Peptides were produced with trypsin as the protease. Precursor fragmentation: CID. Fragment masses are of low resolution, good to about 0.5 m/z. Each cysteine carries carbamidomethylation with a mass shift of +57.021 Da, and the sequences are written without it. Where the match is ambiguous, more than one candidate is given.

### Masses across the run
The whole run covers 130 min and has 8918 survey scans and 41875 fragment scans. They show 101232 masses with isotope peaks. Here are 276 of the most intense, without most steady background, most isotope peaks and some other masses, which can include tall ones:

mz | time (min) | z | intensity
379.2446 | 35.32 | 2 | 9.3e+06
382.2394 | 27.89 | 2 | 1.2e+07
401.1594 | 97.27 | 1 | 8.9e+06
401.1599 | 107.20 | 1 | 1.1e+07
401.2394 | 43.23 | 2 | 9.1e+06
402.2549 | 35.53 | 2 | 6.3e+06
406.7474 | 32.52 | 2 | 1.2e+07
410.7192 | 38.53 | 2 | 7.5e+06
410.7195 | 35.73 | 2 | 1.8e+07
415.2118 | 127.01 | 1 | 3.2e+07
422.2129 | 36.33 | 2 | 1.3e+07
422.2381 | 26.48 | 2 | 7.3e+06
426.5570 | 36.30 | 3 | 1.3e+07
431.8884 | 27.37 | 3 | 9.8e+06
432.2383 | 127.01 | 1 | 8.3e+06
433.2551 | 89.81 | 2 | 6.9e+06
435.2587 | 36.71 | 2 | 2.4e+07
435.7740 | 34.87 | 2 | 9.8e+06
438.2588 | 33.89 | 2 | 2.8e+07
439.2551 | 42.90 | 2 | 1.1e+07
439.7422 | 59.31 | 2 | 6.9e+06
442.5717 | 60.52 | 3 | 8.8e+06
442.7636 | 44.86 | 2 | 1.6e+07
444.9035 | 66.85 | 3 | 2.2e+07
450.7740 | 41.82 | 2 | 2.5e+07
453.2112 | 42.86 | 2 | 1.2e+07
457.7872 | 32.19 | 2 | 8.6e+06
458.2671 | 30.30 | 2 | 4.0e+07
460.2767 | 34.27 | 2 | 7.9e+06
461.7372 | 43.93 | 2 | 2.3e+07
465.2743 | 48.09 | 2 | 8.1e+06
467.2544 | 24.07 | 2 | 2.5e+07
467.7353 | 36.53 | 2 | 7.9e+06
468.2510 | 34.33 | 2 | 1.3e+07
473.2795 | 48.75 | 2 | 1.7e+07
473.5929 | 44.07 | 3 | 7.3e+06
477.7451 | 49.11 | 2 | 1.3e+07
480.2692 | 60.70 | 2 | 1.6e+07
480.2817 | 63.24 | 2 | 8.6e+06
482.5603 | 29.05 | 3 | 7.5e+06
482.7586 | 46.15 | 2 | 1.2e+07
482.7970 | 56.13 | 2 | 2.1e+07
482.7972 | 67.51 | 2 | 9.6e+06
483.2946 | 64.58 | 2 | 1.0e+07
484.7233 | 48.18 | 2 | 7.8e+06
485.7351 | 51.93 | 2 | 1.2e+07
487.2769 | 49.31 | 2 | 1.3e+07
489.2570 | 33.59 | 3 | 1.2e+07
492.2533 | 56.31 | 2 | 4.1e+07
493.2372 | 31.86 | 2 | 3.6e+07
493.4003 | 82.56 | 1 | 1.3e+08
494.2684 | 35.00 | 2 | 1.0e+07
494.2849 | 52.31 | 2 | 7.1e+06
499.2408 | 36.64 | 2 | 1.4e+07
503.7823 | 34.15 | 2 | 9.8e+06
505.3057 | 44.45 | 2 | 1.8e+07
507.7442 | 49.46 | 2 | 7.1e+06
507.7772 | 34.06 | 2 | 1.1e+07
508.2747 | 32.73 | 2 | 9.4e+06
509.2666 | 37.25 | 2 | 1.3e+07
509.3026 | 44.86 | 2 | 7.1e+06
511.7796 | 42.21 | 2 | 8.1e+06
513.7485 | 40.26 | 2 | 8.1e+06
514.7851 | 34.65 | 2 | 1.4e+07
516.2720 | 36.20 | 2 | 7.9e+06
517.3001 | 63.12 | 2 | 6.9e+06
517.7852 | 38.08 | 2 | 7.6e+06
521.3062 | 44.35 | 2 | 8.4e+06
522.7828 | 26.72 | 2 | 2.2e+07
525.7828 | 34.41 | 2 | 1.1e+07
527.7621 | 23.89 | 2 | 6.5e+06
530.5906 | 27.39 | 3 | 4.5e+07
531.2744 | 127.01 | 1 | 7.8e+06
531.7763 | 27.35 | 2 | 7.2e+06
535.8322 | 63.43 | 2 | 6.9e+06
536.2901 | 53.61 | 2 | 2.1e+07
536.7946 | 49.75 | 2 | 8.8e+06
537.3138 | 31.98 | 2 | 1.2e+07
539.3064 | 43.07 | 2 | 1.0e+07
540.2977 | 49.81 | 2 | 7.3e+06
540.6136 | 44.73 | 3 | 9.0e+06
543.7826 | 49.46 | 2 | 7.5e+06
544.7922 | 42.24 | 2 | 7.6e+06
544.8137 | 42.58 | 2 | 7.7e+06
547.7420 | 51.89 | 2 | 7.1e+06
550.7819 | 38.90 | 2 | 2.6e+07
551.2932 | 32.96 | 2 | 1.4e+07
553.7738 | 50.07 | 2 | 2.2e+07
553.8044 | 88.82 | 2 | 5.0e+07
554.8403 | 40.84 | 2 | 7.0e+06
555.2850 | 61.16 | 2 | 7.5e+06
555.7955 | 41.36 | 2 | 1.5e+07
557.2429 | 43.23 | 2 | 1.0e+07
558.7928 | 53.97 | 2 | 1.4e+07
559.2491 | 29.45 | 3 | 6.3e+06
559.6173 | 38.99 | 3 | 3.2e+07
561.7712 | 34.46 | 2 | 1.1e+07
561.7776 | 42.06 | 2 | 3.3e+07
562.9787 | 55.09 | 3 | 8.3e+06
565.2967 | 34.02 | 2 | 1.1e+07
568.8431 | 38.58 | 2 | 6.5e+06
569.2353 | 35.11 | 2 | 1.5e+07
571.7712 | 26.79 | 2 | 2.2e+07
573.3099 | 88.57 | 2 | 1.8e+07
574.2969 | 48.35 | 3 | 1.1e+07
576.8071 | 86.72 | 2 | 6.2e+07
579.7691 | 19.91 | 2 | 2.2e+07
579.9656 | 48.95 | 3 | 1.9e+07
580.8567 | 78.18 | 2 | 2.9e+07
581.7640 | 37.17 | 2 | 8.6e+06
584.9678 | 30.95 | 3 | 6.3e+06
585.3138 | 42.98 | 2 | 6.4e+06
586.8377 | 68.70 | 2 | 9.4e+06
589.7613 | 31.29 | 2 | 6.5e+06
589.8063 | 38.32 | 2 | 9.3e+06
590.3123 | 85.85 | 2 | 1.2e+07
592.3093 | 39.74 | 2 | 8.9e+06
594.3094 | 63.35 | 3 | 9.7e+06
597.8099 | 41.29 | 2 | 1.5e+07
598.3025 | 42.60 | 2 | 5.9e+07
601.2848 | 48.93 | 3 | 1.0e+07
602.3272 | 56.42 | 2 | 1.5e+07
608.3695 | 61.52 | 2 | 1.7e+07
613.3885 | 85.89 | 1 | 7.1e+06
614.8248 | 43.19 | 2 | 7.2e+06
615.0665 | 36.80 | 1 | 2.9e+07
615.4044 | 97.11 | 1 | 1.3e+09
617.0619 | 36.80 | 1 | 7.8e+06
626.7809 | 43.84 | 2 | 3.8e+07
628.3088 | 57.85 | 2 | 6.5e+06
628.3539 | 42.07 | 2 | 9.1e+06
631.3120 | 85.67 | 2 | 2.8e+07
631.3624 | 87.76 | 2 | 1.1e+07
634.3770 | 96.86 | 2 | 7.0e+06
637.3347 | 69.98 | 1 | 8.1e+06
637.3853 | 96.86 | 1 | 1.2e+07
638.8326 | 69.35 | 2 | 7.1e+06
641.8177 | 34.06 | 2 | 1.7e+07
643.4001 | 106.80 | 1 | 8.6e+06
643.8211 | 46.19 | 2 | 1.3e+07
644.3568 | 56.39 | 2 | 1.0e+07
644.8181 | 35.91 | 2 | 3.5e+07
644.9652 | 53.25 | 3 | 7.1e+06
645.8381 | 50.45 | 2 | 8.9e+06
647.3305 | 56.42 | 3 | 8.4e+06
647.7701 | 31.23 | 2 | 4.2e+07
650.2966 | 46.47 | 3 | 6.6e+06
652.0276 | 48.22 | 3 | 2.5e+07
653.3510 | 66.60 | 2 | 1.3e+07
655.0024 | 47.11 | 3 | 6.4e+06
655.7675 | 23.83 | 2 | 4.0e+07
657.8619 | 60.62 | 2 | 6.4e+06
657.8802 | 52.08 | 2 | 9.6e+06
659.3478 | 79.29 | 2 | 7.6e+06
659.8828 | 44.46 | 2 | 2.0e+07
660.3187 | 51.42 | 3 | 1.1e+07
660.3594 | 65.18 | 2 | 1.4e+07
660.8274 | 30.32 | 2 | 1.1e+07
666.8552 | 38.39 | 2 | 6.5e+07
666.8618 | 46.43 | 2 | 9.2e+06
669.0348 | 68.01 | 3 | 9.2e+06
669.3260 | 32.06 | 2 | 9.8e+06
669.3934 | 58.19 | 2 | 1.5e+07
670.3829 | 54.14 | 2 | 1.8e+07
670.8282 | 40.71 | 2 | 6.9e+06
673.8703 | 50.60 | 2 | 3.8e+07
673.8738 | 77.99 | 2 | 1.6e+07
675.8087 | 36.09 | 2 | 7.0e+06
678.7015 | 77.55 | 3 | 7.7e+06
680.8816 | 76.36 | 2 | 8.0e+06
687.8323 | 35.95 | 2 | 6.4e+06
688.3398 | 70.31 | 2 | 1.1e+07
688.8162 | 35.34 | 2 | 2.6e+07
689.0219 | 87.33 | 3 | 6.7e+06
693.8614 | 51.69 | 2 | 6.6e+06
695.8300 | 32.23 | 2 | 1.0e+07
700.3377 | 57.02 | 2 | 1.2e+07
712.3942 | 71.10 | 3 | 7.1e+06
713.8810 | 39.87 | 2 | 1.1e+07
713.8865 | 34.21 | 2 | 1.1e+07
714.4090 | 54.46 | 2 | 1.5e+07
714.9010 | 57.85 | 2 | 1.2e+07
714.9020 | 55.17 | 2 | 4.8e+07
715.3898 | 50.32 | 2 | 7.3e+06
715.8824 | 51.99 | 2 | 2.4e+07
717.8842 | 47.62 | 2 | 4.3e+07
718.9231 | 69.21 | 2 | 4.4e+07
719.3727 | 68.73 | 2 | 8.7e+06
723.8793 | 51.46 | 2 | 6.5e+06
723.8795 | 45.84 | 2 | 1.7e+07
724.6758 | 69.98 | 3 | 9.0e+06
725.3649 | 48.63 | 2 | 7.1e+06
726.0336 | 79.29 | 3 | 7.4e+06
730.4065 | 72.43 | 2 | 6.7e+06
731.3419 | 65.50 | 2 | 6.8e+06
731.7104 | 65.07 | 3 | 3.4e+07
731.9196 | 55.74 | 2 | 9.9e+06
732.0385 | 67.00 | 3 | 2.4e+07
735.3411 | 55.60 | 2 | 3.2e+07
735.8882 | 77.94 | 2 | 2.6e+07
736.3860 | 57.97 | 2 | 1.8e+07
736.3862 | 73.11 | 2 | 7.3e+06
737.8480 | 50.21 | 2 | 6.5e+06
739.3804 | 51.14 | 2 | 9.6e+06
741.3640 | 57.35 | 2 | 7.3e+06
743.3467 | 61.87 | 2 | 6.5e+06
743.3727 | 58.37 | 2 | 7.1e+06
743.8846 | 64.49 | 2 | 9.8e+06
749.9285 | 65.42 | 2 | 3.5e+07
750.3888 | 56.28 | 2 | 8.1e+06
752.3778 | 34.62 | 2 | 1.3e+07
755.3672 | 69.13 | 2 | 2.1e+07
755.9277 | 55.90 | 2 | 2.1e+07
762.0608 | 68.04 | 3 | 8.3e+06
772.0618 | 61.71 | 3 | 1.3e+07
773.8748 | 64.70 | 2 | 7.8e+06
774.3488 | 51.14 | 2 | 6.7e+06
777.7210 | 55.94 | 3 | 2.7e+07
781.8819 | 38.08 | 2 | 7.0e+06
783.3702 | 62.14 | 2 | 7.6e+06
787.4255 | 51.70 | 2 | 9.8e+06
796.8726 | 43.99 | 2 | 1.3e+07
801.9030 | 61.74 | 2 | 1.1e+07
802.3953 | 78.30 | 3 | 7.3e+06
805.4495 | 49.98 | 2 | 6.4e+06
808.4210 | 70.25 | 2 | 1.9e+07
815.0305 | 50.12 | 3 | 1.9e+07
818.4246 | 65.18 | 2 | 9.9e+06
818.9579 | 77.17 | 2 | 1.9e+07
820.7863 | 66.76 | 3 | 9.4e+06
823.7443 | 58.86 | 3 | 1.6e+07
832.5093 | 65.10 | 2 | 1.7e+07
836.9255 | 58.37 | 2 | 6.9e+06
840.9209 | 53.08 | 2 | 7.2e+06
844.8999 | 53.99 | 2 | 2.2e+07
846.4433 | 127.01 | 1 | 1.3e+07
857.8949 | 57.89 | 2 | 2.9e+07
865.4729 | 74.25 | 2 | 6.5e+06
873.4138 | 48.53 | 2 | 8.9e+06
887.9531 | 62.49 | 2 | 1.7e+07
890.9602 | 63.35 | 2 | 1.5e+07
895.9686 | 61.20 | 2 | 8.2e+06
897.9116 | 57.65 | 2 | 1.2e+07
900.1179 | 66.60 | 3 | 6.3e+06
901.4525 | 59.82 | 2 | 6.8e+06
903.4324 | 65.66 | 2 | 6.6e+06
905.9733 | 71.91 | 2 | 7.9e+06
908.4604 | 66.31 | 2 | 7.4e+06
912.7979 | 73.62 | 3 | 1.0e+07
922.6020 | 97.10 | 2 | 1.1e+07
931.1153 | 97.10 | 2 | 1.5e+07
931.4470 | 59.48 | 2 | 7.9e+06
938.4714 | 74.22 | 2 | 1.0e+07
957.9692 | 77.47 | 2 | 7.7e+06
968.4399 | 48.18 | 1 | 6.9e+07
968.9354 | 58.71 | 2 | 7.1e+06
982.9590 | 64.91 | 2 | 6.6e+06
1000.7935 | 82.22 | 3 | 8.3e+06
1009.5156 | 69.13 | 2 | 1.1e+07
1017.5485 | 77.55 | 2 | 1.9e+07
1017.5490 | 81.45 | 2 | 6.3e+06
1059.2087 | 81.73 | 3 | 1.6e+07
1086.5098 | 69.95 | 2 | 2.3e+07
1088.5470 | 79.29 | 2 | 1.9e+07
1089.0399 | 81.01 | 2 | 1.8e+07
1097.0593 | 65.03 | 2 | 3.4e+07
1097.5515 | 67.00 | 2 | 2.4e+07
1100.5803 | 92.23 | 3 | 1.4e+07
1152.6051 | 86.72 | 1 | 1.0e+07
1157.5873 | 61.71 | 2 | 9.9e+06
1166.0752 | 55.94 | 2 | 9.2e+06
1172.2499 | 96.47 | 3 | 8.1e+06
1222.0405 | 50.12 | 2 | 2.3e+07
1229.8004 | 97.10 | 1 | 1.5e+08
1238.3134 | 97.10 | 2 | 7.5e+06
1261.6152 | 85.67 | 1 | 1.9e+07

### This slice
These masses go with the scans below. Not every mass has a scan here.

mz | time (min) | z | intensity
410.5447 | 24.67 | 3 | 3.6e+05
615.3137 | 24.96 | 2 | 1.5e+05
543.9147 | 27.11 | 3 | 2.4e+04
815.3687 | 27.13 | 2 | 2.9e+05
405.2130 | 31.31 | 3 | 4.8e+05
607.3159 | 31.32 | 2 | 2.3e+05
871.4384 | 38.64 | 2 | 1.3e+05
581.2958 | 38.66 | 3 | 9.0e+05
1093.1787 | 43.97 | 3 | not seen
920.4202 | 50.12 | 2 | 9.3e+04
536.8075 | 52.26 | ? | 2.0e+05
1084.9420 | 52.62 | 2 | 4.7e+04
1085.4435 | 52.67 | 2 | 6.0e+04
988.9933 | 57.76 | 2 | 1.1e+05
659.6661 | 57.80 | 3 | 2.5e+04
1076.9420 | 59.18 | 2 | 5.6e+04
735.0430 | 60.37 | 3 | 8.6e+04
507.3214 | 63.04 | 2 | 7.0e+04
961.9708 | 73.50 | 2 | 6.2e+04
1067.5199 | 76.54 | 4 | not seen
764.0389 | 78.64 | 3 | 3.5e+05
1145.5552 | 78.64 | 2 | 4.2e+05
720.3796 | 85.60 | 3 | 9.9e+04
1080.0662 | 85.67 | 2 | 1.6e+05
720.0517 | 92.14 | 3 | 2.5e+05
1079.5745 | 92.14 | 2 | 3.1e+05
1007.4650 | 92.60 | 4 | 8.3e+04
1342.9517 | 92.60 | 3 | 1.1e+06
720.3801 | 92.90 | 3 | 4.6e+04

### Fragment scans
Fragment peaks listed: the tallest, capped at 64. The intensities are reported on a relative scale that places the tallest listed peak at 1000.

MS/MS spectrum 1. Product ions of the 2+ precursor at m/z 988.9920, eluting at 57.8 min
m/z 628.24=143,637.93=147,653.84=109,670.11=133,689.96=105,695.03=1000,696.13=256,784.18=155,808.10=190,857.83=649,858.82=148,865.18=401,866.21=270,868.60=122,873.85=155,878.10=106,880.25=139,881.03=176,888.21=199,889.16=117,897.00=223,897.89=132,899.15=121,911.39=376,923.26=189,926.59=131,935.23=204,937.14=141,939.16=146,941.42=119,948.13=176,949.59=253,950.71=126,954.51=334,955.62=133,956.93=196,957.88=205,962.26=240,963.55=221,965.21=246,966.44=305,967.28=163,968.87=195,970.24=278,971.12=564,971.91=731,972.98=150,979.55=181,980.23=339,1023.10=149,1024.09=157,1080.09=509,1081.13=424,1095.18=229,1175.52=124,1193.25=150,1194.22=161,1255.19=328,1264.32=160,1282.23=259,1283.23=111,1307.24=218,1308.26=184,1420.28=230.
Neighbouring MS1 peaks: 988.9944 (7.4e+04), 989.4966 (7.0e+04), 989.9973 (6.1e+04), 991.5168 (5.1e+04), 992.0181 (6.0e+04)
Marked peaks:
m/z 637.93: y(5)
m/z 695.03: y(6)
m/z 808.10: y(7)
m/z 865.18: y(8)
m/z 1023.10: y(10)
m/z 1080.09: y(11)
m/z 1193.25: y(12)
m/z 1307.24: y(13)
m/z 1420.28: y(14)
m/z 670.11: b(7)
m/z 784.18: b(8)
m/z 897.00: b(9)
m/z 1282.23: b(14)
m/z 948.13: y(9)-H2O
m/z 880.25: b(9)-NH3
m/z 937.14: b(10)-NH3
m/z 1095.18: b(12)-NH3
m/z 1264.32: b(14)-H2O
m/z 979.55: parent-H2O++
m/z 696.13: y(6) M+1
m/z 866.21: y(8) M+1
m/z 897.89: b(9) M+1
m/z 1081.13: y(11) M+1
m/z 1283.23: b(14) M+1
m/z 1308.26: y(13) M+1
Call: GVNASQLNLGGTGIGSFNDR - confident, 99%

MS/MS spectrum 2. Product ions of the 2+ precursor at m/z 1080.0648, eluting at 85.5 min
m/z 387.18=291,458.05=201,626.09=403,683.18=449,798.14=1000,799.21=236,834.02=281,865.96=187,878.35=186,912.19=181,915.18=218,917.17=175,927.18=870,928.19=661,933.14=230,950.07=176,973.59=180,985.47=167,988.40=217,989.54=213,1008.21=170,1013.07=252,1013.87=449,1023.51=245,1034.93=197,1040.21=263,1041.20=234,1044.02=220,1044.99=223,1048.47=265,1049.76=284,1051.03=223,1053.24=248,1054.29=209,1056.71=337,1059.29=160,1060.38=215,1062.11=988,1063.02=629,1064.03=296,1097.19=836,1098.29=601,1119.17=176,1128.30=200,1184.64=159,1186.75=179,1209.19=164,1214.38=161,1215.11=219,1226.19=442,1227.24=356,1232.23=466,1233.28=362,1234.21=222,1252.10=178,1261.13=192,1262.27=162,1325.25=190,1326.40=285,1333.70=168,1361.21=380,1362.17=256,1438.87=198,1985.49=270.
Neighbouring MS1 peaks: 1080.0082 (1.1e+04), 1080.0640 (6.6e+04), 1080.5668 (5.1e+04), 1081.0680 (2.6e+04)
Marked peaks:
m/z 387.18: y(3)
m/z 458.05: y(4)
m/z 626.09: y(6)
m/z 683.18: y(7)
m/z 798.14: y(8)
m/z 927.18: y(9)
m/z 1040.21: y(10)
m/z 1097.19: y(11)
m/z 1226.19: y(12)
m/z 1325.25: y(13)
m/z 1023.51: y(19)++
m/z 834.02: b(7)
m/z 933.14: b(8)
m/z 1062.11: b(9)
m/z 1119.17: b(10)
m/z 1232.23: b(11)
m/z 1361.21: b(12)
m/z 915.18: b(8)-H2O
m/z 1214.38: b(11)-H2O
m/z 799.21: y(8) M+1
m/z 928.19: y(9) M+1
m/z 1063.02: b(9) M+1
m/z 1098.29: y(11) M+1
m/z 1227.24: y(12) M+1
m/z 1233.28: b(11) M+1
m/z 1362.17: b(12) M+1
Call: ITYVEDIVEGLEN(deam)GPAALVR - confident, 99%

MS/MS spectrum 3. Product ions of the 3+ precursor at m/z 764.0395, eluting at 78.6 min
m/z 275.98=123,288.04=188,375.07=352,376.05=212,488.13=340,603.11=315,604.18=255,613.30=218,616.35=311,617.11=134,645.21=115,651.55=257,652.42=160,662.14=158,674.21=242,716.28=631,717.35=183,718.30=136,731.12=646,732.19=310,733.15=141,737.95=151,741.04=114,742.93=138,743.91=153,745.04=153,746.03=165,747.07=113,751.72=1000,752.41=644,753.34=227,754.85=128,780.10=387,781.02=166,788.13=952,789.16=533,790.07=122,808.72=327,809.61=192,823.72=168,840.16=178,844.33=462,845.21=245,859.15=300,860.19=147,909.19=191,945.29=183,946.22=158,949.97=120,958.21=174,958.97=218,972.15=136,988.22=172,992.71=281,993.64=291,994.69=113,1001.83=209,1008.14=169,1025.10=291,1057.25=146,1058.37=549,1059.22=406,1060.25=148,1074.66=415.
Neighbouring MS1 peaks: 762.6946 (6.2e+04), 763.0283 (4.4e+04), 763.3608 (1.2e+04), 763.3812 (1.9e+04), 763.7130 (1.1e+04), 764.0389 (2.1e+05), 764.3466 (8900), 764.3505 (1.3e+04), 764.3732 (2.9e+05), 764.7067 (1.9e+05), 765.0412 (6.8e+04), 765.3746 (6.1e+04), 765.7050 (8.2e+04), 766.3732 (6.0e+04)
Marked peaks:
m/z 288.04: y(2)
m/z 488.13: y(4)
m/z 603.11: y(5)
m/z 674.21: y(6)
m/z 731.12: y(7)
m/z 788.13: y(8)
m/z 859.15: y(9)
m/z 988.22: y(10)
m/z 958.21: y(19)++
m/z 1008.14: y(20)++
m/z 275.98: b(2)
m/z 375.07: b(3)
m/z 616.35: b(11)++
m/z 716.28: b(13)++
m/z 780.10: b(15)++
m/z 808.72: b(16)++
m/z 844.33: b(17)++
m/z 945.29: b(19)++
m/z 1001.83: b(20)++
m/z 1058.37: b(21)++
m/z 972.15: b(9)-NH3
m/z 651.55: b(12)++ or y(13)++
m/z 751.72: b(14)++ or y(15)++
m/z 732.19: y(7) M+1
m/z 860.19: y(9) M+1
Call: FQVPGEMEAEIAEAGGADSLLR - confident, 99%

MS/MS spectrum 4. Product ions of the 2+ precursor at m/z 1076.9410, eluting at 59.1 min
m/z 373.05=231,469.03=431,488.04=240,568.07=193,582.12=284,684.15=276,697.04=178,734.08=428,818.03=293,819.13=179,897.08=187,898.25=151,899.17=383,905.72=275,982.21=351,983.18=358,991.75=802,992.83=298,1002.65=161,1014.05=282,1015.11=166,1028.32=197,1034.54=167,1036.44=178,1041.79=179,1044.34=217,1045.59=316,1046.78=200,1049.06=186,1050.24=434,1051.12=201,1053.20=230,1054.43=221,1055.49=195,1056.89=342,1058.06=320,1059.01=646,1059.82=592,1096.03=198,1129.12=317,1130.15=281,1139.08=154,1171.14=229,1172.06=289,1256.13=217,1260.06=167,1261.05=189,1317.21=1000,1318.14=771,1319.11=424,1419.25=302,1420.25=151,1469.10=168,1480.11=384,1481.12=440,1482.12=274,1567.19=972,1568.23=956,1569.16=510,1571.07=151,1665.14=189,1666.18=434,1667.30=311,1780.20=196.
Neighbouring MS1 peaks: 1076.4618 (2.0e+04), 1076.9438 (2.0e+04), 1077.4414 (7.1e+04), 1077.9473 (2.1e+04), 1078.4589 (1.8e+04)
Marked peaks:
m/z 469.03: y(3)
m/z 582.12: y(4)
m/z 697.04: y(5)
m/z 899.17: y(7)
m/z 1014.05: y(8)
m/z 1129.12: y(9)
m/z 1260.06: y(10)
m/z 1317.21: y(11)
m/z 1480.11: y(12)
m/z 1567.19: y(13)
m/z 1666.18: y(14)
m/z 905.72: y(16)++
m/z 991.75: y(18)++
m/z 1139.08: b(12)
m/z 568.07: b(7)-H2O
m/z 818.03: b(9)-H2O
m/z 819.13: b(9)-H2O M+1
m/z 1015.11: y(8) M+1
m/z 1130.15: y(9) M+1
m/z 1318.14: y(11) M+1
m/z 1481.12: y(12) M+1
m/z 1568.23: y(13) M+1
m/z 1667.30: y(14) M+1
Call: GIGDGSVSYGMDDSDDIYMR - confident, 99%

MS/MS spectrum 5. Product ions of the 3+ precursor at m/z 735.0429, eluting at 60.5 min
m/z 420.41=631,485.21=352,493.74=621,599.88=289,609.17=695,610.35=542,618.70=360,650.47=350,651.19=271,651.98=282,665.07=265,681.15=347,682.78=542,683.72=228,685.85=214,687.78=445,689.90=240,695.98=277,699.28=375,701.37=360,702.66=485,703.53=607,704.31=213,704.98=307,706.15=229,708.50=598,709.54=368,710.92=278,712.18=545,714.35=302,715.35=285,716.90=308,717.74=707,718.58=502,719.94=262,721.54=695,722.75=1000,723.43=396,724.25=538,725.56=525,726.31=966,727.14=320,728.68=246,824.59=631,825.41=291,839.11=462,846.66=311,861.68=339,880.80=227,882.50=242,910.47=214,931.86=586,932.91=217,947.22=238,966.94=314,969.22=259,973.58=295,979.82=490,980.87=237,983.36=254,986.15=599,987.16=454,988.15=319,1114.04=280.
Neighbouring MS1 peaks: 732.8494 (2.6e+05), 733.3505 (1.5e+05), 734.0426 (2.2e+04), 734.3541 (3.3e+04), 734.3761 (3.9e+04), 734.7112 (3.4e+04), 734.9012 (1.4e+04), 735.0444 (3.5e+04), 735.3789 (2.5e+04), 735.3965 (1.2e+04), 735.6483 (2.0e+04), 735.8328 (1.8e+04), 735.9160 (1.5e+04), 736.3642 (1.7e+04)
Marked peaks: none made
Call: not identified

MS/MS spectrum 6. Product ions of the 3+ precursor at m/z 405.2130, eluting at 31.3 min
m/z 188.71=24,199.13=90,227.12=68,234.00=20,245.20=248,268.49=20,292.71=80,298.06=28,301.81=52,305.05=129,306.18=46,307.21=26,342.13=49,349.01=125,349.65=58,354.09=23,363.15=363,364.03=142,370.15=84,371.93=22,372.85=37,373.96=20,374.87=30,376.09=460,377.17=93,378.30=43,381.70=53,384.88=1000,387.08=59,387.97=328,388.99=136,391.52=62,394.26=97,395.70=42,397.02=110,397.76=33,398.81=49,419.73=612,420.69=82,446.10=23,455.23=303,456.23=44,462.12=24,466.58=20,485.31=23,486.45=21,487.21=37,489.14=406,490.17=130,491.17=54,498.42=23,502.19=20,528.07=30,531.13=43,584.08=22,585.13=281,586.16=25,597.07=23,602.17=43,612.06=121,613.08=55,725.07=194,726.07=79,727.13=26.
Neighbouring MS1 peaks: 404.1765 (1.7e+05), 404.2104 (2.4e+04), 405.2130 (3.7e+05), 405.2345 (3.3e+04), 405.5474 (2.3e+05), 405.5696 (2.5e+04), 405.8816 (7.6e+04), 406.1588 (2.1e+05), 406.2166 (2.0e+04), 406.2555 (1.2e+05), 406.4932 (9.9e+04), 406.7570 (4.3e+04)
Marked peaks:
m/z 234.00: y(2)
m/z 305.05: y(3)
m/z 376.09: y(4)
m/z 245.20: y(5)++
m/z 602.17: y(6)
m/z 612.06: b(5)
m/z 725.07: b(6)
m/z 363.15: b(6)++
m/z 419.73: b(7)++
m/z 455.23: b(8)++
m/z 489.14: y(5) or y(9)++
m/z 377.17: y(4) M+1
m/z 613.08: b(5) M+1
m/z 726.07: b(6) M+1
Call: VHDEMLLAASK - confident, 98%

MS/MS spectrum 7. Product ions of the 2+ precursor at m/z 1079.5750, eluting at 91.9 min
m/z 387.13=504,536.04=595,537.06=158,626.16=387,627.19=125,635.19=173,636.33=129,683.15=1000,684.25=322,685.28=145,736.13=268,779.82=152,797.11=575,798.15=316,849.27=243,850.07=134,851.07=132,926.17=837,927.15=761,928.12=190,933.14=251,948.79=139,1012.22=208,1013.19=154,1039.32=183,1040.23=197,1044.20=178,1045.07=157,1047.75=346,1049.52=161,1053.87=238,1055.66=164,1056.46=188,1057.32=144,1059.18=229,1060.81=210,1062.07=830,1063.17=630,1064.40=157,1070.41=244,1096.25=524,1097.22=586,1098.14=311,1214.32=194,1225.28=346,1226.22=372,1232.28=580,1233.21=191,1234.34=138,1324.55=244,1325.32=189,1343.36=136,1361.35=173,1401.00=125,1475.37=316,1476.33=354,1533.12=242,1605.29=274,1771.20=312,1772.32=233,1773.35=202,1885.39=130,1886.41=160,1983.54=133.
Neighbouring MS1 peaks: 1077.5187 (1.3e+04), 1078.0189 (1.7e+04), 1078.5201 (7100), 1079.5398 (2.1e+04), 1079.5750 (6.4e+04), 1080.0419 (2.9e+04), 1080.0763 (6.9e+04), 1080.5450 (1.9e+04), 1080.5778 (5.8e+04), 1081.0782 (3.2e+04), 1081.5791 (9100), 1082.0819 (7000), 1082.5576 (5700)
Compared with scan 2, this peptide measures about 0.98 Da lighter. Recurring here: that scan's b(8), b(9), b(11), b(12), y(3), y(6) and y(7).
Marked peaks:
m/z 387.13: y(3)
m/z 626.16: y(6)
m/z 683.15: y(7)
m/z 797.11: y(8)
m/z 926.17: y(9)
m/z 1039.32: y(10)
m/z 1096.25: y(11)
m/z 1225.28: y(12)
m/z 1324.55: y(13)
m/z 933.14: b(8)
m/z 1062.07: b(9)
m/z 1232.28: b(11)
m/z 1361.35: b(12)
m/z 1475.37: b(13)
m/z 1044.20: b(9)-H2O
m/z 1214.32: b(11)-H2O
m/z 1343.36: b(12)-H2O
m/z 1070.41: parent-H2O++
m/z 627.19: y(6) M+1
m/z 684.25: y(7) M+1
m/z 798.15: y(8) M+1
m/z 1063.17: b(9) M+1
m/z 1233.21: b(11) M+1
m/z 1476.33: b(13) M+1
Call: ITYVEDIVEGLENGPAALVR - confident, 99%

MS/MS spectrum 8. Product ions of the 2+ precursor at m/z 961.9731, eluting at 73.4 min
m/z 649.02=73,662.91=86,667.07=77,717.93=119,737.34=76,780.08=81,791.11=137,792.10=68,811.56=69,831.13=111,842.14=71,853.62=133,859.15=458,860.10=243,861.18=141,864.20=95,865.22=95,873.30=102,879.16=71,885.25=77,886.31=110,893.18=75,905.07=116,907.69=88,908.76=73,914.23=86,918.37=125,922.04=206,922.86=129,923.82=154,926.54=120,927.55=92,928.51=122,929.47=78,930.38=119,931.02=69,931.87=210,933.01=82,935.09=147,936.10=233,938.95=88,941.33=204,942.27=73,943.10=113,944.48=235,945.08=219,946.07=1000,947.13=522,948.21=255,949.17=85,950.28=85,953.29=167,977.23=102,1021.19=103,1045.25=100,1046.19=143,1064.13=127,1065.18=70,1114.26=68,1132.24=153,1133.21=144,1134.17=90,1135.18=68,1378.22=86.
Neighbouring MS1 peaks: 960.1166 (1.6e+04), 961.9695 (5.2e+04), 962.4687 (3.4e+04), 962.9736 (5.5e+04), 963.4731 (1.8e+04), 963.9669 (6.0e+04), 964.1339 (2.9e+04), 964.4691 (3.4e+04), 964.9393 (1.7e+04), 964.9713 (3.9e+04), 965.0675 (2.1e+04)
Marked peaks:
m/z 649.02: y(5)
m/z 859.15: y(7)
m/z 946.07: y(8)
m/z 1045.25: y(9)
m/z 1132.24: y(10)
m/z 918.37: y(16)++
m/z 662.91: b(6)
m/z 791.11: b(7)
m/z 977.23: b(9)
m/z 1064.13: b(10)
m/z 842.14: y(7)-NH3
m/z 1114.26: y(10)-H2O
m/z 1046.19: b(10)-H2O
m/z 792.10: b(7) M+1
m/z 947.13: y(8) M+1
m/z 1065.18: b(10) M+1
Call: SFISDLQSVSPLTEDER - probable, 90%

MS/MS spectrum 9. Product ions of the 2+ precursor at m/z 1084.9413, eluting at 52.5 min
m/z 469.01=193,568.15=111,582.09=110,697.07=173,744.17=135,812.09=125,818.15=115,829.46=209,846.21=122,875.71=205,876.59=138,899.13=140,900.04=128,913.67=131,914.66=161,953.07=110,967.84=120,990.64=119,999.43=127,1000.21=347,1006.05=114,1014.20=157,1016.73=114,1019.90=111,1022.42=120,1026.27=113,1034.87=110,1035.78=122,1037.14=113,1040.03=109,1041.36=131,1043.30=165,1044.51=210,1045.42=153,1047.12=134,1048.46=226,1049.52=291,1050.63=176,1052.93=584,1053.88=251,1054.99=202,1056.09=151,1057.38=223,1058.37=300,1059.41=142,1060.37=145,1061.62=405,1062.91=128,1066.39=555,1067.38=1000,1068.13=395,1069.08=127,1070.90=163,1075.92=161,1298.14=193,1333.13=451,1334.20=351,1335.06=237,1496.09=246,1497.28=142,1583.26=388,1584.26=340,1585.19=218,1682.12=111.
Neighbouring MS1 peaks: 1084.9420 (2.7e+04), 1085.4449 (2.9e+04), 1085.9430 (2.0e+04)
Compared with scan 4, this peptide measures about 16.00 Da heavier. Shared peaks include scan 4's y(4), y(5), y(7) and y(8). Moved by the same mass, divided by the ion's charge: scan 4's y(11) to 1333.13, y(12) to 1496.09, y(13) to 1583.26, y(16)++ to 913.67, y(18)++ to 1000.21.
Marked peaks:
m/z 582.09: y(4)
m/z 697.07: y(5)
m/z 812.09: y(6)
m/z 899.13: y(7)
m/z 1014.20: y(8)
m/z 1333.13: y(11)
m/z 1496.09: y(12)
m/z 1583.26: y(13)
m/z 913.67: y(16)++
m/z 1000.21: y(18)++
m/z 1040.03: b(11)
m/z 818.15: b(9)-H2O
m/z 469.01: y(3) or b(6)-H2O
m/z 1075.92: parent-H2O++
m/z 1334.20: y(11) M+1
m/z 1497.28: y(12) M+1
m/z 1584.26: y(13) M+1
Call: GIGDGSVSYGM(ox)DDSDDIYMR - confident, 99%

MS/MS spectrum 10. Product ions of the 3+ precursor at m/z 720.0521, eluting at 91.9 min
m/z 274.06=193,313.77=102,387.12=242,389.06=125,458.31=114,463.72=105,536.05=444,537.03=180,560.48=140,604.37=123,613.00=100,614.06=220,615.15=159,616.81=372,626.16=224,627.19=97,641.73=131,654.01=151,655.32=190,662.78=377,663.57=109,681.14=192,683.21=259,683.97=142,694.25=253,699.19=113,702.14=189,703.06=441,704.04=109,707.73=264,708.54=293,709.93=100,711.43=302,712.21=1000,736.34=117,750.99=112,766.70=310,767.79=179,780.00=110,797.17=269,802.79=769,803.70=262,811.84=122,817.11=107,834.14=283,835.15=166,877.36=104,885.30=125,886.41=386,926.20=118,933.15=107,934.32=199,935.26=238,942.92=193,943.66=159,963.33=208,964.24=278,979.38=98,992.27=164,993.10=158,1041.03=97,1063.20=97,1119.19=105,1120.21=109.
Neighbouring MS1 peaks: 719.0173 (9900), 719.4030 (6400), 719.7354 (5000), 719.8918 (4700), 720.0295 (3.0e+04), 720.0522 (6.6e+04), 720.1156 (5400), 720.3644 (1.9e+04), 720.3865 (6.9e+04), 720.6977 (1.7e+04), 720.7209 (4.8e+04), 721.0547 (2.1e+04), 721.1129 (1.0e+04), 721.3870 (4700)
The same neutral mass as scan 7, in a different charge state and at about the same time. Shared peaks include scan 7's b(8), y(3), y(6), y(7), y(8) and y(9).
Marked peaks:
m/z 274.06: y(2)
m/z 387.12: y(3)
m/z 458.31: y(4)
m/z 626.16: y(6)
m/z 683.21: y(7)
m/z 797.17: y(8)
m/z 926.20: y(9)
m/z 463.72: y(9)++
m/z 613.00: y(12)++
m/z 662.78: y(13)++
m/z 834.14: b(7)
m/z 933.15: b(8)
m/z 616.81: b(11)++
m/z 681.14: b(12)++
m/z 766.70: b(14)++
m/z 886.41: b(17)++
m/z 942.92: b(18)++
m/z 992.27: b(19)++
m/z 703.06: b(6)-H2O
m/z 627.19: y(6) M+1
m/z 704.04: b(6)-H2O M+1
m/z 835.15: b(7) M+1
Call: ITYVEDIVEGLENGPAALVR - confident, 99%

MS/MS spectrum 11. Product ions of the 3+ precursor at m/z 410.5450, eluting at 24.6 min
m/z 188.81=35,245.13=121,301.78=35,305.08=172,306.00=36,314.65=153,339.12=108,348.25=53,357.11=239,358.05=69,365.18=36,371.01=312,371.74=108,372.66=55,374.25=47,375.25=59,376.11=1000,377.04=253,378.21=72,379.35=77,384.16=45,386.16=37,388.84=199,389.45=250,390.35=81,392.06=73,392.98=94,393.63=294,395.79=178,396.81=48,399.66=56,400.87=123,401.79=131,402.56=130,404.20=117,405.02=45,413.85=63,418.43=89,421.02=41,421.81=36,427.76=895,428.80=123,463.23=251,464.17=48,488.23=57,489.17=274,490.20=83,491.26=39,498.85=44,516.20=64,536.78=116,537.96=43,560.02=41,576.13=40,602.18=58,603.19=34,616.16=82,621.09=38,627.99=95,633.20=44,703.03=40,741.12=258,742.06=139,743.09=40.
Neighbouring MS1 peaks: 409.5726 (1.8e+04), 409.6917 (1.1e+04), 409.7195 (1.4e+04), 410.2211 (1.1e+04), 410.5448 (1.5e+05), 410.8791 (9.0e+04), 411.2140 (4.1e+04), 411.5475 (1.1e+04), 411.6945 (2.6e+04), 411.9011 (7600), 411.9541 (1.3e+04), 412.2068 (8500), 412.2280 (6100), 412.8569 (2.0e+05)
Against scan 6, this peptide measures about 16.00 Da heavier. Recurring here: scan 6's y(3), y(4), y(5)++ and y(6). Moved by the same mass, divided by the ion's charge: scan 6's b(5) to 627.99, b(6) to 741.12, b(6)++ to 371.01, b(7)++ to 427.76, b(8)++ to 463.23.
Marked peaks:
m/z 305.08: y(3)
m/z 376.11: y(4)
m/z 489.17: y(5)
m/z 245.13: y(5)++
m/z 602.18: y(6)
m/z 301.78: y(6)++
m/z 375.25: y(7)++
m/z 627.99: b(5)
m/z 314.65: b(5)++
m/z 741.12: b(6)
m/z 371.01: b(6)++
m/z 427.76: b(7)++
m/z 463.23: b(8)++
m/z 377.04: y(4) M+1
m/z 490.20: y(5) M+1
m/z 742.06: b(6) M+1
Call: VHDEM(ox)LLAASK - confident, 99%

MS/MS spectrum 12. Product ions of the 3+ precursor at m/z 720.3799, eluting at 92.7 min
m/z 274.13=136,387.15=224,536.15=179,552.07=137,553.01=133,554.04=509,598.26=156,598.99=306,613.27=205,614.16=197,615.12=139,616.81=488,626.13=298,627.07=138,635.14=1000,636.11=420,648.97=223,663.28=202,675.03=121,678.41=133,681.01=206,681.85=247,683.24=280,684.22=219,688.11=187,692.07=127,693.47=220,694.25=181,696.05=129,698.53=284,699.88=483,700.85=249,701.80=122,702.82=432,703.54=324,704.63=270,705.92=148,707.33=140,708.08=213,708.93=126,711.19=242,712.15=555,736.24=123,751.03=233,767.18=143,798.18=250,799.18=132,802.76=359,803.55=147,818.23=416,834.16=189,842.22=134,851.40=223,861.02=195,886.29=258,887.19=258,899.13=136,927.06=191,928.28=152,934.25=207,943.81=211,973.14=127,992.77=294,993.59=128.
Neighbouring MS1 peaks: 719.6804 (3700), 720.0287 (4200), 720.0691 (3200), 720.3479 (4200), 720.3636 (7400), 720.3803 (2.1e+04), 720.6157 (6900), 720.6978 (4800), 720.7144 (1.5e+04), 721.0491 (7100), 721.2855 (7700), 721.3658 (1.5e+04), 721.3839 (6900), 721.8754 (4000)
Same neutral mass as scan 2, in a different charge state, but 7 min later. Recurring here: scan 2's b(7), y(3), y(6), y(7) and y(8).
Marked peaks:
m/z 274.13: y(2)
m/z 387.15: y(3)
m/z 626.13: y(6)
m/z 683.24: y(7)
m/z 798.18: y(8)
m/z 663.28: y(13)++
m/z 973.14: y(18)++
m/z 834.16: b(7)
m/z 616.81: b(11)++
m/z 767.18: b(14)++
m/z 851.40: b(16)++
m/z 992.77: b(19)++
m/z 842.22: y(16)++ or b(16)-H2O++
m/z 627.07: y(6) M+1
m/z 799.18: y(8) M+1
Call: ITYVEDIVEGLEN(deam)GPAALVR - likely, 75%

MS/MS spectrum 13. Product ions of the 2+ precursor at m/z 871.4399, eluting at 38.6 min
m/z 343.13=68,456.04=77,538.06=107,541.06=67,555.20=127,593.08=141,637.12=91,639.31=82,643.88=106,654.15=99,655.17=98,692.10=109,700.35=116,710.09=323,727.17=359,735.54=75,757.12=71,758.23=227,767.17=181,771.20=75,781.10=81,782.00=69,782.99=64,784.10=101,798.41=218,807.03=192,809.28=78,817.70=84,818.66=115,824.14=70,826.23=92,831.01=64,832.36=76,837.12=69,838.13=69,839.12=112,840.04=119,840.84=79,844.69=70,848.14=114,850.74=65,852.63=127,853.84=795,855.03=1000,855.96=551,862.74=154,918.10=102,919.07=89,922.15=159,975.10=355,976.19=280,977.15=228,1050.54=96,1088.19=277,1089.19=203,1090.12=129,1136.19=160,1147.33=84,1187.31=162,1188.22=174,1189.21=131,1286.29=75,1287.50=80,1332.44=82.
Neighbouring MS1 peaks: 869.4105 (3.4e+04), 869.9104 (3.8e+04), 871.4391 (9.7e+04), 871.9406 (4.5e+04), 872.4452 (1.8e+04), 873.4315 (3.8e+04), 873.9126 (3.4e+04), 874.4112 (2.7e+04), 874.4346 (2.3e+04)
Marked peaks:
m/z 781.10: y(7)
m/z 918.10: y(8)
m/z 975.10: y(9)
m/z 1088.19: y(10)
m/z 1187.31: y(11)
m/z 1286.29: y(12)
m/z 643.88: y(12)++
m/z 700.35: y(13)++
m/z 757.12: y(14)++
m/z 343.13: b(3)
m/z 456.04: b(4)
m/z 555.20: b(5)
m/z 654.15: b(6)
m/z 767.17: b(7)
m/z 824.14: b(8)
m/z 538.06: b(5)-NH3
m/z 637.12: b(6)-NH3
m/z 976.19: y(9) M+1
m/z 1089.19: y(10) M+1
Call: VENIVVIGHSCCGGIK - confident, 99%

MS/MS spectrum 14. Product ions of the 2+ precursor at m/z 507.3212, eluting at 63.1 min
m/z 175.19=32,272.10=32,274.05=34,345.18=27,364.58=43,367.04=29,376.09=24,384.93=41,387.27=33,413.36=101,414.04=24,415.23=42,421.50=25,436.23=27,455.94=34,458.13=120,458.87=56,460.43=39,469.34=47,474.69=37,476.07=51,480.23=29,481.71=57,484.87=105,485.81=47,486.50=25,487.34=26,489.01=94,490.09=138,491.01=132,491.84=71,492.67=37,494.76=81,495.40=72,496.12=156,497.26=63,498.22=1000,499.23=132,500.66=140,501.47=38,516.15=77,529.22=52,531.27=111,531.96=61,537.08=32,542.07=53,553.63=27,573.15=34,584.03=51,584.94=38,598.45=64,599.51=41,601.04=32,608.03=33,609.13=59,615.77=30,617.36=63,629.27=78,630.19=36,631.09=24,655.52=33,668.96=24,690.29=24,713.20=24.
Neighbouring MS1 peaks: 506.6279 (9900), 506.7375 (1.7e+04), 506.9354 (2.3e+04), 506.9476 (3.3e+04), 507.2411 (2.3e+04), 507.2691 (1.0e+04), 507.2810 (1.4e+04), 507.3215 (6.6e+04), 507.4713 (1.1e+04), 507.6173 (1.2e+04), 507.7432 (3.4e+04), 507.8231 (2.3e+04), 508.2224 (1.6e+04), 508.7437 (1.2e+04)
Marked peaks:
m/z 274.05: y(2)
m/z 387.27: y(3)
m/z 516.15: y(4)
m/z 629.27: y(5)
m/z 272.10: b(3)
m/z 413.36: y(7)-H2O++
m/z 480.23: b(5)-H2O
m/z 630.19: y(5) M+1
Call: IGTLLELVR - probable, 95%

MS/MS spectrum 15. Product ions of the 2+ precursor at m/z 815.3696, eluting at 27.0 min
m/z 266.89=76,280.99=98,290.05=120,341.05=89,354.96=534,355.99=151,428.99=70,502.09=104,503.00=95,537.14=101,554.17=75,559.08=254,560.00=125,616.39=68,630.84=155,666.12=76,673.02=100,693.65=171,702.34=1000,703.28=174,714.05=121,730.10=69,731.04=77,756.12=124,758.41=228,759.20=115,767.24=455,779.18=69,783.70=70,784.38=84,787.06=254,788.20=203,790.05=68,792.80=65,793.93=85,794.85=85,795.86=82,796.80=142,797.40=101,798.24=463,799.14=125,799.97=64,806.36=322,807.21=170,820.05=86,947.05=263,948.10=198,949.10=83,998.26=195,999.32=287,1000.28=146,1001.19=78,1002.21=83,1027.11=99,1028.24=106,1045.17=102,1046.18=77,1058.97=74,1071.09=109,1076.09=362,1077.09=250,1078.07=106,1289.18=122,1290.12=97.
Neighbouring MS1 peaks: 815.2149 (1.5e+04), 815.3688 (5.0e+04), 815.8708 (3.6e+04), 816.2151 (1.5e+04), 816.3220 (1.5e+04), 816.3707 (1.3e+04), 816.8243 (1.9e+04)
Marked peaks:
m/z 290.05: y(2)
m/z 502.09: y(4)
m/z 559.08: y(5)
m/z 673.02: y(6)
m/z 730.10: y(7)
m/z 787.06: y(8)
m/z 947.05: y(9)
m/z 1076.09: y(10)
m/z 616.39: y(12)++
m/z 1289.18: y(13)
m/z 702.34: y(14)++
m/z 341.05: b(3)
m/z 554.17: b(6)
m/z 1071.09: b(11)
m/z 1058.97: y(10)-NH3
m/z 537.14: b(6)-NH3
m/z 666.12: b(7)-NH3
m/z 806.36: parent-H2O++
m/z 560.00: y(5) M+1
m/z 948.10: y(9) M+1
m/z 1077.09: y(10) M+1
m/z 1290.12: y(13) M+1
Call: IINGGVECGGNGPDDR - confident, 99%

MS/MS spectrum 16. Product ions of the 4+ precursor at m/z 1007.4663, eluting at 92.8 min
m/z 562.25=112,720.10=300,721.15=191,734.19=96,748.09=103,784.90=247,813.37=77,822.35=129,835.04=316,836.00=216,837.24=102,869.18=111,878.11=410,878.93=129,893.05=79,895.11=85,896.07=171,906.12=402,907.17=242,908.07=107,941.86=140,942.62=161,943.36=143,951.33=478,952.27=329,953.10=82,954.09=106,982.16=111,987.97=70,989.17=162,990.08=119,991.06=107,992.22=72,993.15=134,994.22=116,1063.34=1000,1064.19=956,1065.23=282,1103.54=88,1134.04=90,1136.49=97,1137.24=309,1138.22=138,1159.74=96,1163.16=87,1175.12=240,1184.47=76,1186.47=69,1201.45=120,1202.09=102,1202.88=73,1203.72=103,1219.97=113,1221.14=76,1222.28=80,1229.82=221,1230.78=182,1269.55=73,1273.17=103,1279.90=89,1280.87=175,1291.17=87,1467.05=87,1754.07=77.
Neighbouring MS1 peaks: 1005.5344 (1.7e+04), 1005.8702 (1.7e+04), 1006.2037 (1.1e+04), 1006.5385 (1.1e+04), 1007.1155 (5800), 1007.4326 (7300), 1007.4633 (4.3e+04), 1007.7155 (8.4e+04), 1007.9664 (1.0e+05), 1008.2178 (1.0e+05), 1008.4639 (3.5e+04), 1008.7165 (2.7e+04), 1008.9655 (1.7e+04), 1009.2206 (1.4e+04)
Marked peaks:
m/z 720.10: y(6)
m/z 835.04: y(7)
m/z 993.15: y(9)
m/z 1163.16: y(11)
m/z 1063.34: y(20)++
m/z 1137.24: y(21)++
m/z 1201.45: y(22)++
m/z 1229.82: y(23)++
m/z 813.37: b(15)++
m/z 951.33: b(17)++
m/z 989.17: b(9)-H2O
m/z 878.11: a(8) or b(16)++
m/z 906.12: y(8) or b(8)
m/z 836.00: y(7) M+1
m/z 990.08: b(9)-H2O M+1
Call: FLGPFSEQTPSYLTGEFPGDYGWDTAGLSADPETFAR - probable, 90%

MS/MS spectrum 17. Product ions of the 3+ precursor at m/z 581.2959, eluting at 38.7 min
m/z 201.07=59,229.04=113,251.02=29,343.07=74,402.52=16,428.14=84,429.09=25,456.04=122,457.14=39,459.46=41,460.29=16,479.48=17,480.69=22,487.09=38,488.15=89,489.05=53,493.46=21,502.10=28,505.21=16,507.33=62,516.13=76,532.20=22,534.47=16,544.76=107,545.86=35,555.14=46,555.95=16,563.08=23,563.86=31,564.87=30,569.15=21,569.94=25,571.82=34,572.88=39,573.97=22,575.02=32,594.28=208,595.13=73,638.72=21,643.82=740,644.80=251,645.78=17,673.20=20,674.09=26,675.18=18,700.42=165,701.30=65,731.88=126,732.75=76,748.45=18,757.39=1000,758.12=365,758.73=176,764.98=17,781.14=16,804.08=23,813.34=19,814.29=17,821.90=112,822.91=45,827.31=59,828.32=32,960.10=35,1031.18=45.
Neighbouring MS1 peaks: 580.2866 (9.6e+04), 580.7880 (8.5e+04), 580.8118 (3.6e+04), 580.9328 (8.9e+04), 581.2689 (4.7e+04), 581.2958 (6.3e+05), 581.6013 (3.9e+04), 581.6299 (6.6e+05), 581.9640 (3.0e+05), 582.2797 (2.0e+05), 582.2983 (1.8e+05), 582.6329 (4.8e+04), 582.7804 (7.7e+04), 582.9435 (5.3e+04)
The same neutral mass as scan 13, in a different charge state and at about the same time. Recurring here: scan 13's b(3), b(4), b(5), y(12)++, y(13)++ and y(14)++.
Marked peaks:
m/z 488.15: y(9)++
m/z 544.76: y(10)++
m/z 594.28: y(11)++
m/z 643.82: y(12)++
m/z 700.42: y(13)++
m/z 757.39: y(14)++
m/z 821.90: y(15)++
m/z 229.04: b(2)
m/z 343.07: b(3)
m/z 456.04: b(4)
m/z 555.14: b(5)
m/z 201.07: a(2)
m/z 428.14: a(4)
m/z 457.14: b(4) M+1
m/z 555.95: b(5) M+1
Call: VENIVVIGHSCCGGIK - confident, 99%

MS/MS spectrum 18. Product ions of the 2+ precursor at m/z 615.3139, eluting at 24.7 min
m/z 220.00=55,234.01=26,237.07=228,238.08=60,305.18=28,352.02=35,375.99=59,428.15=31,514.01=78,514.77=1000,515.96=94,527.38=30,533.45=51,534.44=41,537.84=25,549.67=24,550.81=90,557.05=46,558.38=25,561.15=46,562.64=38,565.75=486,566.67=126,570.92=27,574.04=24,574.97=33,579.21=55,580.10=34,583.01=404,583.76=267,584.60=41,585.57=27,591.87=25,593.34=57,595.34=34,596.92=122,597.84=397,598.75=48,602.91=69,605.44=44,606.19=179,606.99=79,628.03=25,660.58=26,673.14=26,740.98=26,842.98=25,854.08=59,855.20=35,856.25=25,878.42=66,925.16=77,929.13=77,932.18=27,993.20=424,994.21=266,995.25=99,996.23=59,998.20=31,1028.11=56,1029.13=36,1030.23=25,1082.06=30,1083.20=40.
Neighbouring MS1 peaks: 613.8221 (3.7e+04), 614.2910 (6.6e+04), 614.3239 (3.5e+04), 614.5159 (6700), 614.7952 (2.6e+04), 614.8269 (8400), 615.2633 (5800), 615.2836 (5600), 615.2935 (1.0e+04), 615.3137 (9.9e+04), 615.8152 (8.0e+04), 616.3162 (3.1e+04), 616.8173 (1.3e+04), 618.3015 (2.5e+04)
Same neutral mass as scan 11, in a different charge state and at about the same time. Recurring here: scan 11's b(5), b(6) and y(4).
Marked peaks:
m/z 234.01: y(2)
m/z 375.99: y(4)
m/z 993.20: y(9)
m/z 565.75: y(10)++
m/z 237.07: b(2)
m/z 352.02: b(3)
m/z 628.03: b(5)
m/z 740.98: b(6)
m/z 854.08: b(7)
m/z 925.16: b(8)
m/z 1083.20: b(10)
m/z 606.19: parent-H2O++
m/z 855.20: b(7) M+1
m/z 994.21: y(9) M+1
Call: VHDEM(ox)LLAASK - confident, 99%

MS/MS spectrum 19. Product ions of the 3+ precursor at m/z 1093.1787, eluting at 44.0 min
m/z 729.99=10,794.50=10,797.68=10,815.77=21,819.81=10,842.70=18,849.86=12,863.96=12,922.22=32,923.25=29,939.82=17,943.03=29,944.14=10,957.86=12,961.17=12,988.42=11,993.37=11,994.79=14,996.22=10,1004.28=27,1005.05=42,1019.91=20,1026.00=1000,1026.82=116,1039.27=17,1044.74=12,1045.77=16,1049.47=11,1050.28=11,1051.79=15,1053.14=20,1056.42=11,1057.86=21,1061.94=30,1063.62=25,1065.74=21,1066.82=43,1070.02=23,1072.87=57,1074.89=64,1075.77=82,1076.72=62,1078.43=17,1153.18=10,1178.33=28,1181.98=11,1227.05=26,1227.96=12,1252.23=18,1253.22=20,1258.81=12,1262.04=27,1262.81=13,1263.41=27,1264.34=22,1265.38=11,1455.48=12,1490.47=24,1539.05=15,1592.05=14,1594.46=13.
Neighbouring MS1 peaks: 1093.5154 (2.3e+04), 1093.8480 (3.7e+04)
Marked peaks:
m/z 1178.33: y(19)++
m/z 1262.04: y(21)++
m/z 1005.05: b(19)++
m/z 1253.22: y(21)-H2O++
m/z 1026.00: y(27)-H2O+++
m/z 1075.77: b(20)-H2O++
Call: AIPPGGVYPAKDHCSQCGLCDTYYIAHVK - possible, 40% or ESPSSPDIMGEPLGTESKSTTNNVLCNGVEK - unlikely, 10%

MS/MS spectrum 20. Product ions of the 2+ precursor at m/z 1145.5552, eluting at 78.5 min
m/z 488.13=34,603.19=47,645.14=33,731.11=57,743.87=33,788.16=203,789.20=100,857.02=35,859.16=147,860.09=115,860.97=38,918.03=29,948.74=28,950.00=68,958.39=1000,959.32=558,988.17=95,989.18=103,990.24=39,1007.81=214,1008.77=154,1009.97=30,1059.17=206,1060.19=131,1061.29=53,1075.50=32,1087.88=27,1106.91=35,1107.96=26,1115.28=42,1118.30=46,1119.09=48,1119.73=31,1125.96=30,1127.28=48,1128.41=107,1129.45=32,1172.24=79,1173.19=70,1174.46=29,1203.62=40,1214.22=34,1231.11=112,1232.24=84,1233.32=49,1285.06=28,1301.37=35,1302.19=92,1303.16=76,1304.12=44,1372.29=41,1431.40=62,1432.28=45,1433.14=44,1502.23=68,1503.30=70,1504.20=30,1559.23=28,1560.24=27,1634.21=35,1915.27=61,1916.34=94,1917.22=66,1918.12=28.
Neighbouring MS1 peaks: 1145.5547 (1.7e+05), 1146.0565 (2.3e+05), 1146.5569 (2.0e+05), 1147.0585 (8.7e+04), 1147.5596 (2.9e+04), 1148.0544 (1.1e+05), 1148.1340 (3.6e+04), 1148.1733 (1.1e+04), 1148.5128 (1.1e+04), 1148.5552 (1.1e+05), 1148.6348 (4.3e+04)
Same neutral mass as scan 3, at another charge and at about the same time. The peaks in common include scan 3's y(4), y(5), y(7), y(8), y(9), y(10), y(19)++ and y(20)++.
Marked peaks:
m/z 488.13: y(4)
m/z 603.19: y(5)
m/z 731.11: y(7)
m/z 788.16: y(8)
m/z 859.16: y(9)
m/z 988.17: y(10)
m/z 1059.17: y(11)
m/z 1172.24: y(12)
m/z 1301.37: y(13)
m/z 1372.29: y(14)
m/z 958.39: y(19)++
m/z 1007.81: y(20)++
m/z 918.03: b(8)
m/z 989.18: b(9)
m/z 1118.30: b(10)
m/z 1231.11: b(11)
m/z 1302.19: b(12)
m/z 1431.40: b(13)
m/z 1502.23: b(14)
m/z 1559.23: b(15)
m/z 1214.22: b(11)-NH3
m/z 990.24: b(9) M+1
m/z 1060.19: y(11) M+1
m/z 1173.19: y(12) M+1
m/z 1232.24: b(11) M+1
m/z 1303.16: b(12) M+1
m/z 1432.28: b(13) M+1
m/z 1503.30: b(14) M+1
m/z 1560.24: b(15) M+1
Call: FQVPGEMEAEIAEAGGADSLLR - confident, 99%

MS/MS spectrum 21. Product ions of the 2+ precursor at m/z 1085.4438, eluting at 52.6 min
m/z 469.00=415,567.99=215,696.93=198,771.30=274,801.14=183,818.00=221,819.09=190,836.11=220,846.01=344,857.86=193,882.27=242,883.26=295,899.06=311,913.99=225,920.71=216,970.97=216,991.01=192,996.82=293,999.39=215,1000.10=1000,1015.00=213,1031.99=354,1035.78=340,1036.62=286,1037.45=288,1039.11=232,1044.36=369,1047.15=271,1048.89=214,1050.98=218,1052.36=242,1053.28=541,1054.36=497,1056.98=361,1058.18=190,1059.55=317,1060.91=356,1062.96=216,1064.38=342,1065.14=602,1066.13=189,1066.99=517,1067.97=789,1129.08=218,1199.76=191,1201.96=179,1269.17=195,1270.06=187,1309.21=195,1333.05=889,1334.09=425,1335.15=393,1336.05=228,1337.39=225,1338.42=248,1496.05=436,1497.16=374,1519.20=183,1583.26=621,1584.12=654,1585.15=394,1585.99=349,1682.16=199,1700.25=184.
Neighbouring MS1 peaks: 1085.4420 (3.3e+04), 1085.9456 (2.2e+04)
Marked peaks:
m/z 469.00: y(3)
m/z 696.93: y(5)
m/z 899.06: y(7)
m/z 1129.08: y(9)
m/z 1333.05: y(11)
m/z 1583.26: y(13)
m/z 913.99: y(16)++
m/z 1000.10: y(18)++
m/z 836.11: b(9)
m/z 1700.25: b(17)
m/z 567.99: b(7)-H2O
m/z 818.00: b(9)-H2O
m/z 1334.09: y(11) M+1
m/z 1584.12: y(13) M+1
Call: GIGDGSVSYGM(ox)DDSDDIYMR selected as M+1 - probable, 85%

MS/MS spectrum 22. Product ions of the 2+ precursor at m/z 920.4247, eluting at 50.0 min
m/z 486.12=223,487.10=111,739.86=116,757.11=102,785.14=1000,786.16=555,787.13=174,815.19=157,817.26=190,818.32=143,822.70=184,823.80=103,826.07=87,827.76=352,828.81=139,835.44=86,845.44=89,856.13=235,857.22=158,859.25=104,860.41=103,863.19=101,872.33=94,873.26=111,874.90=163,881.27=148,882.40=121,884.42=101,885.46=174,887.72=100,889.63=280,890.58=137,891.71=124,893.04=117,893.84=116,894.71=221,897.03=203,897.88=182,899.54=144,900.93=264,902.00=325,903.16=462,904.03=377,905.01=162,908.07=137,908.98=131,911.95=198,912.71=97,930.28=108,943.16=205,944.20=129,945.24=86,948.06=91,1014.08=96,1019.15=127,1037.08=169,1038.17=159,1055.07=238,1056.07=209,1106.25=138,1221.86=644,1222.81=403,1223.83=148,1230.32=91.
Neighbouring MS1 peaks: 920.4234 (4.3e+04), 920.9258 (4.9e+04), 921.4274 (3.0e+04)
Marked peaks:
m/z 486.12: y(4)
m/z 785.14: y(7)
m/z 856.13: y(8)
m/z 943.16: y(9)
m/z 1014.08: y(10)
m/z 1230.32: y(12)
m/z 826.07: b(7)
m/z 897.03: b(8)
m/z 1055.07: b(10)
m/z 786.16: y(7) M+1
m/z 857.22: y(8) M+1
m/z 944.20: y(9) M+1
Call: FLGYEDTASAPSDPVDR - unlikely, 30%

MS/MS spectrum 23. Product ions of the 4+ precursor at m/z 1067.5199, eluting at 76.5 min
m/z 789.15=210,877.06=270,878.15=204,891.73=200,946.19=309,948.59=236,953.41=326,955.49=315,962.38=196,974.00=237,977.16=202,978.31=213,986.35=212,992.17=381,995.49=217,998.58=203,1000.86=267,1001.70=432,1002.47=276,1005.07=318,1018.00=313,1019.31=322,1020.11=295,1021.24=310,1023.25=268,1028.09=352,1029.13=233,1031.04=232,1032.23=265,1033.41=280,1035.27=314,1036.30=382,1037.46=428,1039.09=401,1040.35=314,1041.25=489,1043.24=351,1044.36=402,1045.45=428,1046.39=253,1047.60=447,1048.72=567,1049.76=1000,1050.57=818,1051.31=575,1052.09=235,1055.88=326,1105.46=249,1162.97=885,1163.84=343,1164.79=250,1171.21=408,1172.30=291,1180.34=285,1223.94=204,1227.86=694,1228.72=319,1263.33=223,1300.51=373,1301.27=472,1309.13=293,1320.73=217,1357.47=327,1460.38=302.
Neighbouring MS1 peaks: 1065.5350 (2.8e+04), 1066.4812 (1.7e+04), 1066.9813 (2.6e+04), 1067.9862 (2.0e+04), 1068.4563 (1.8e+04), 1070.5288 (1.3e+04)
Marked peaks: none made
Call: no confident match

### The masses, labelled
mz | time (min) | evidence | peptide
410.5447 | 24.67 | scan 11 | VHDEM(ox)LLAASK
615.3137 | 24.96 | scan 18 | VHDEM(ox)LLAASK
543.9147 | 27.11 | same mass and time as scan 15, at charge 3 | IINGGVECGGNGPDDR
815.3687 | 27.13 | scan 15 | IINGGVECGGNGPDDR
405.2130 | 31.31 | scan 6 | VHDEMLLAASK
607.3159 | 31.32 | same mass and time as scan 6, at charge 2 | VHDEMLLAASK
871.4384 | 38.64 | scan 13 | VENIVVIGHSCCGGIK
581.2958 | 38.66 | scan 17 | VENIVVIGHSCCGGIK
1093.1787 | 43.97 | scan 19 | AIPPGGVYPAKDHCSQCGLCDTYYIAHVK (only a guess)
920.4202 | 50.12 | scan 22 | FLGYEDTASAPSDPVDR (only a guess)
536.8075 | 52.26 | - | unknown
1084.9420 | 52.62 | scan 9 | GIGDGSVSYGM(ox)DDSDDIYMR
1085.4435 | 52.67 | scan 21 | GIGDGSVSYGM(ox)DDSDDIYMR selected as M+1
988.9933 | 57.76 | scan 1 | GVNASQLNLGGTGIGSFNDR
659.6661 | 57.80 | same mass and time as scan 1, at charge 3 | GVNASQLNLGGTGIGSFNDR
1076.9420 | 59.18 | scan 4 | GIGDGSVSYGMDDSDDIYMR
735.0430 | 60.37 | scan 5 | unknown
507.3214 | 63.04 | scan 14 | IGTLLELVR
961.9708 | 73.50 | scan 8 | SFISDLQSVSPLTEDER
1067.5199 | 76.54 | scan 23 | unknown
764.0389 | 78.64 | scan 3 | FQVPGEMEAEIAEAGGADSLLR
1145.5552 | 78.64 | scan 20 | FQVPGEMEAEIAEAGGADSLLR
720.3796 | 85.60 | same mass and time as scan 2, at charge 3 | ITYVEDIVEGLEN(deam)GPAALVR
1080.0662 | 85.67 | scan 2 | ITYVEDIVEGLEN(deam)GPAALVR
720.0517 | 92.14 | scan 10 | ITYVEDIVEGLENGPAALVR
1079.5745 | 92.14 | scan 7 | ITYVEDIVEGLENGPAALVR
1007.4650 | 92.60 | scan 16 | FLGPFSEQTPSYLTGEFPGDYGWDTAGLSADPETFAR
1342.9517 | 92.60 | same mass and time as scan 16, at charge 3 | FLGPFSEQTPSYLTGEFPGDYGWDTAGLSADPETFAR
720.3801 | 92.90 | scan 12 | ITYVEDIVEGLEN(deam)GPAALVR (uncertain)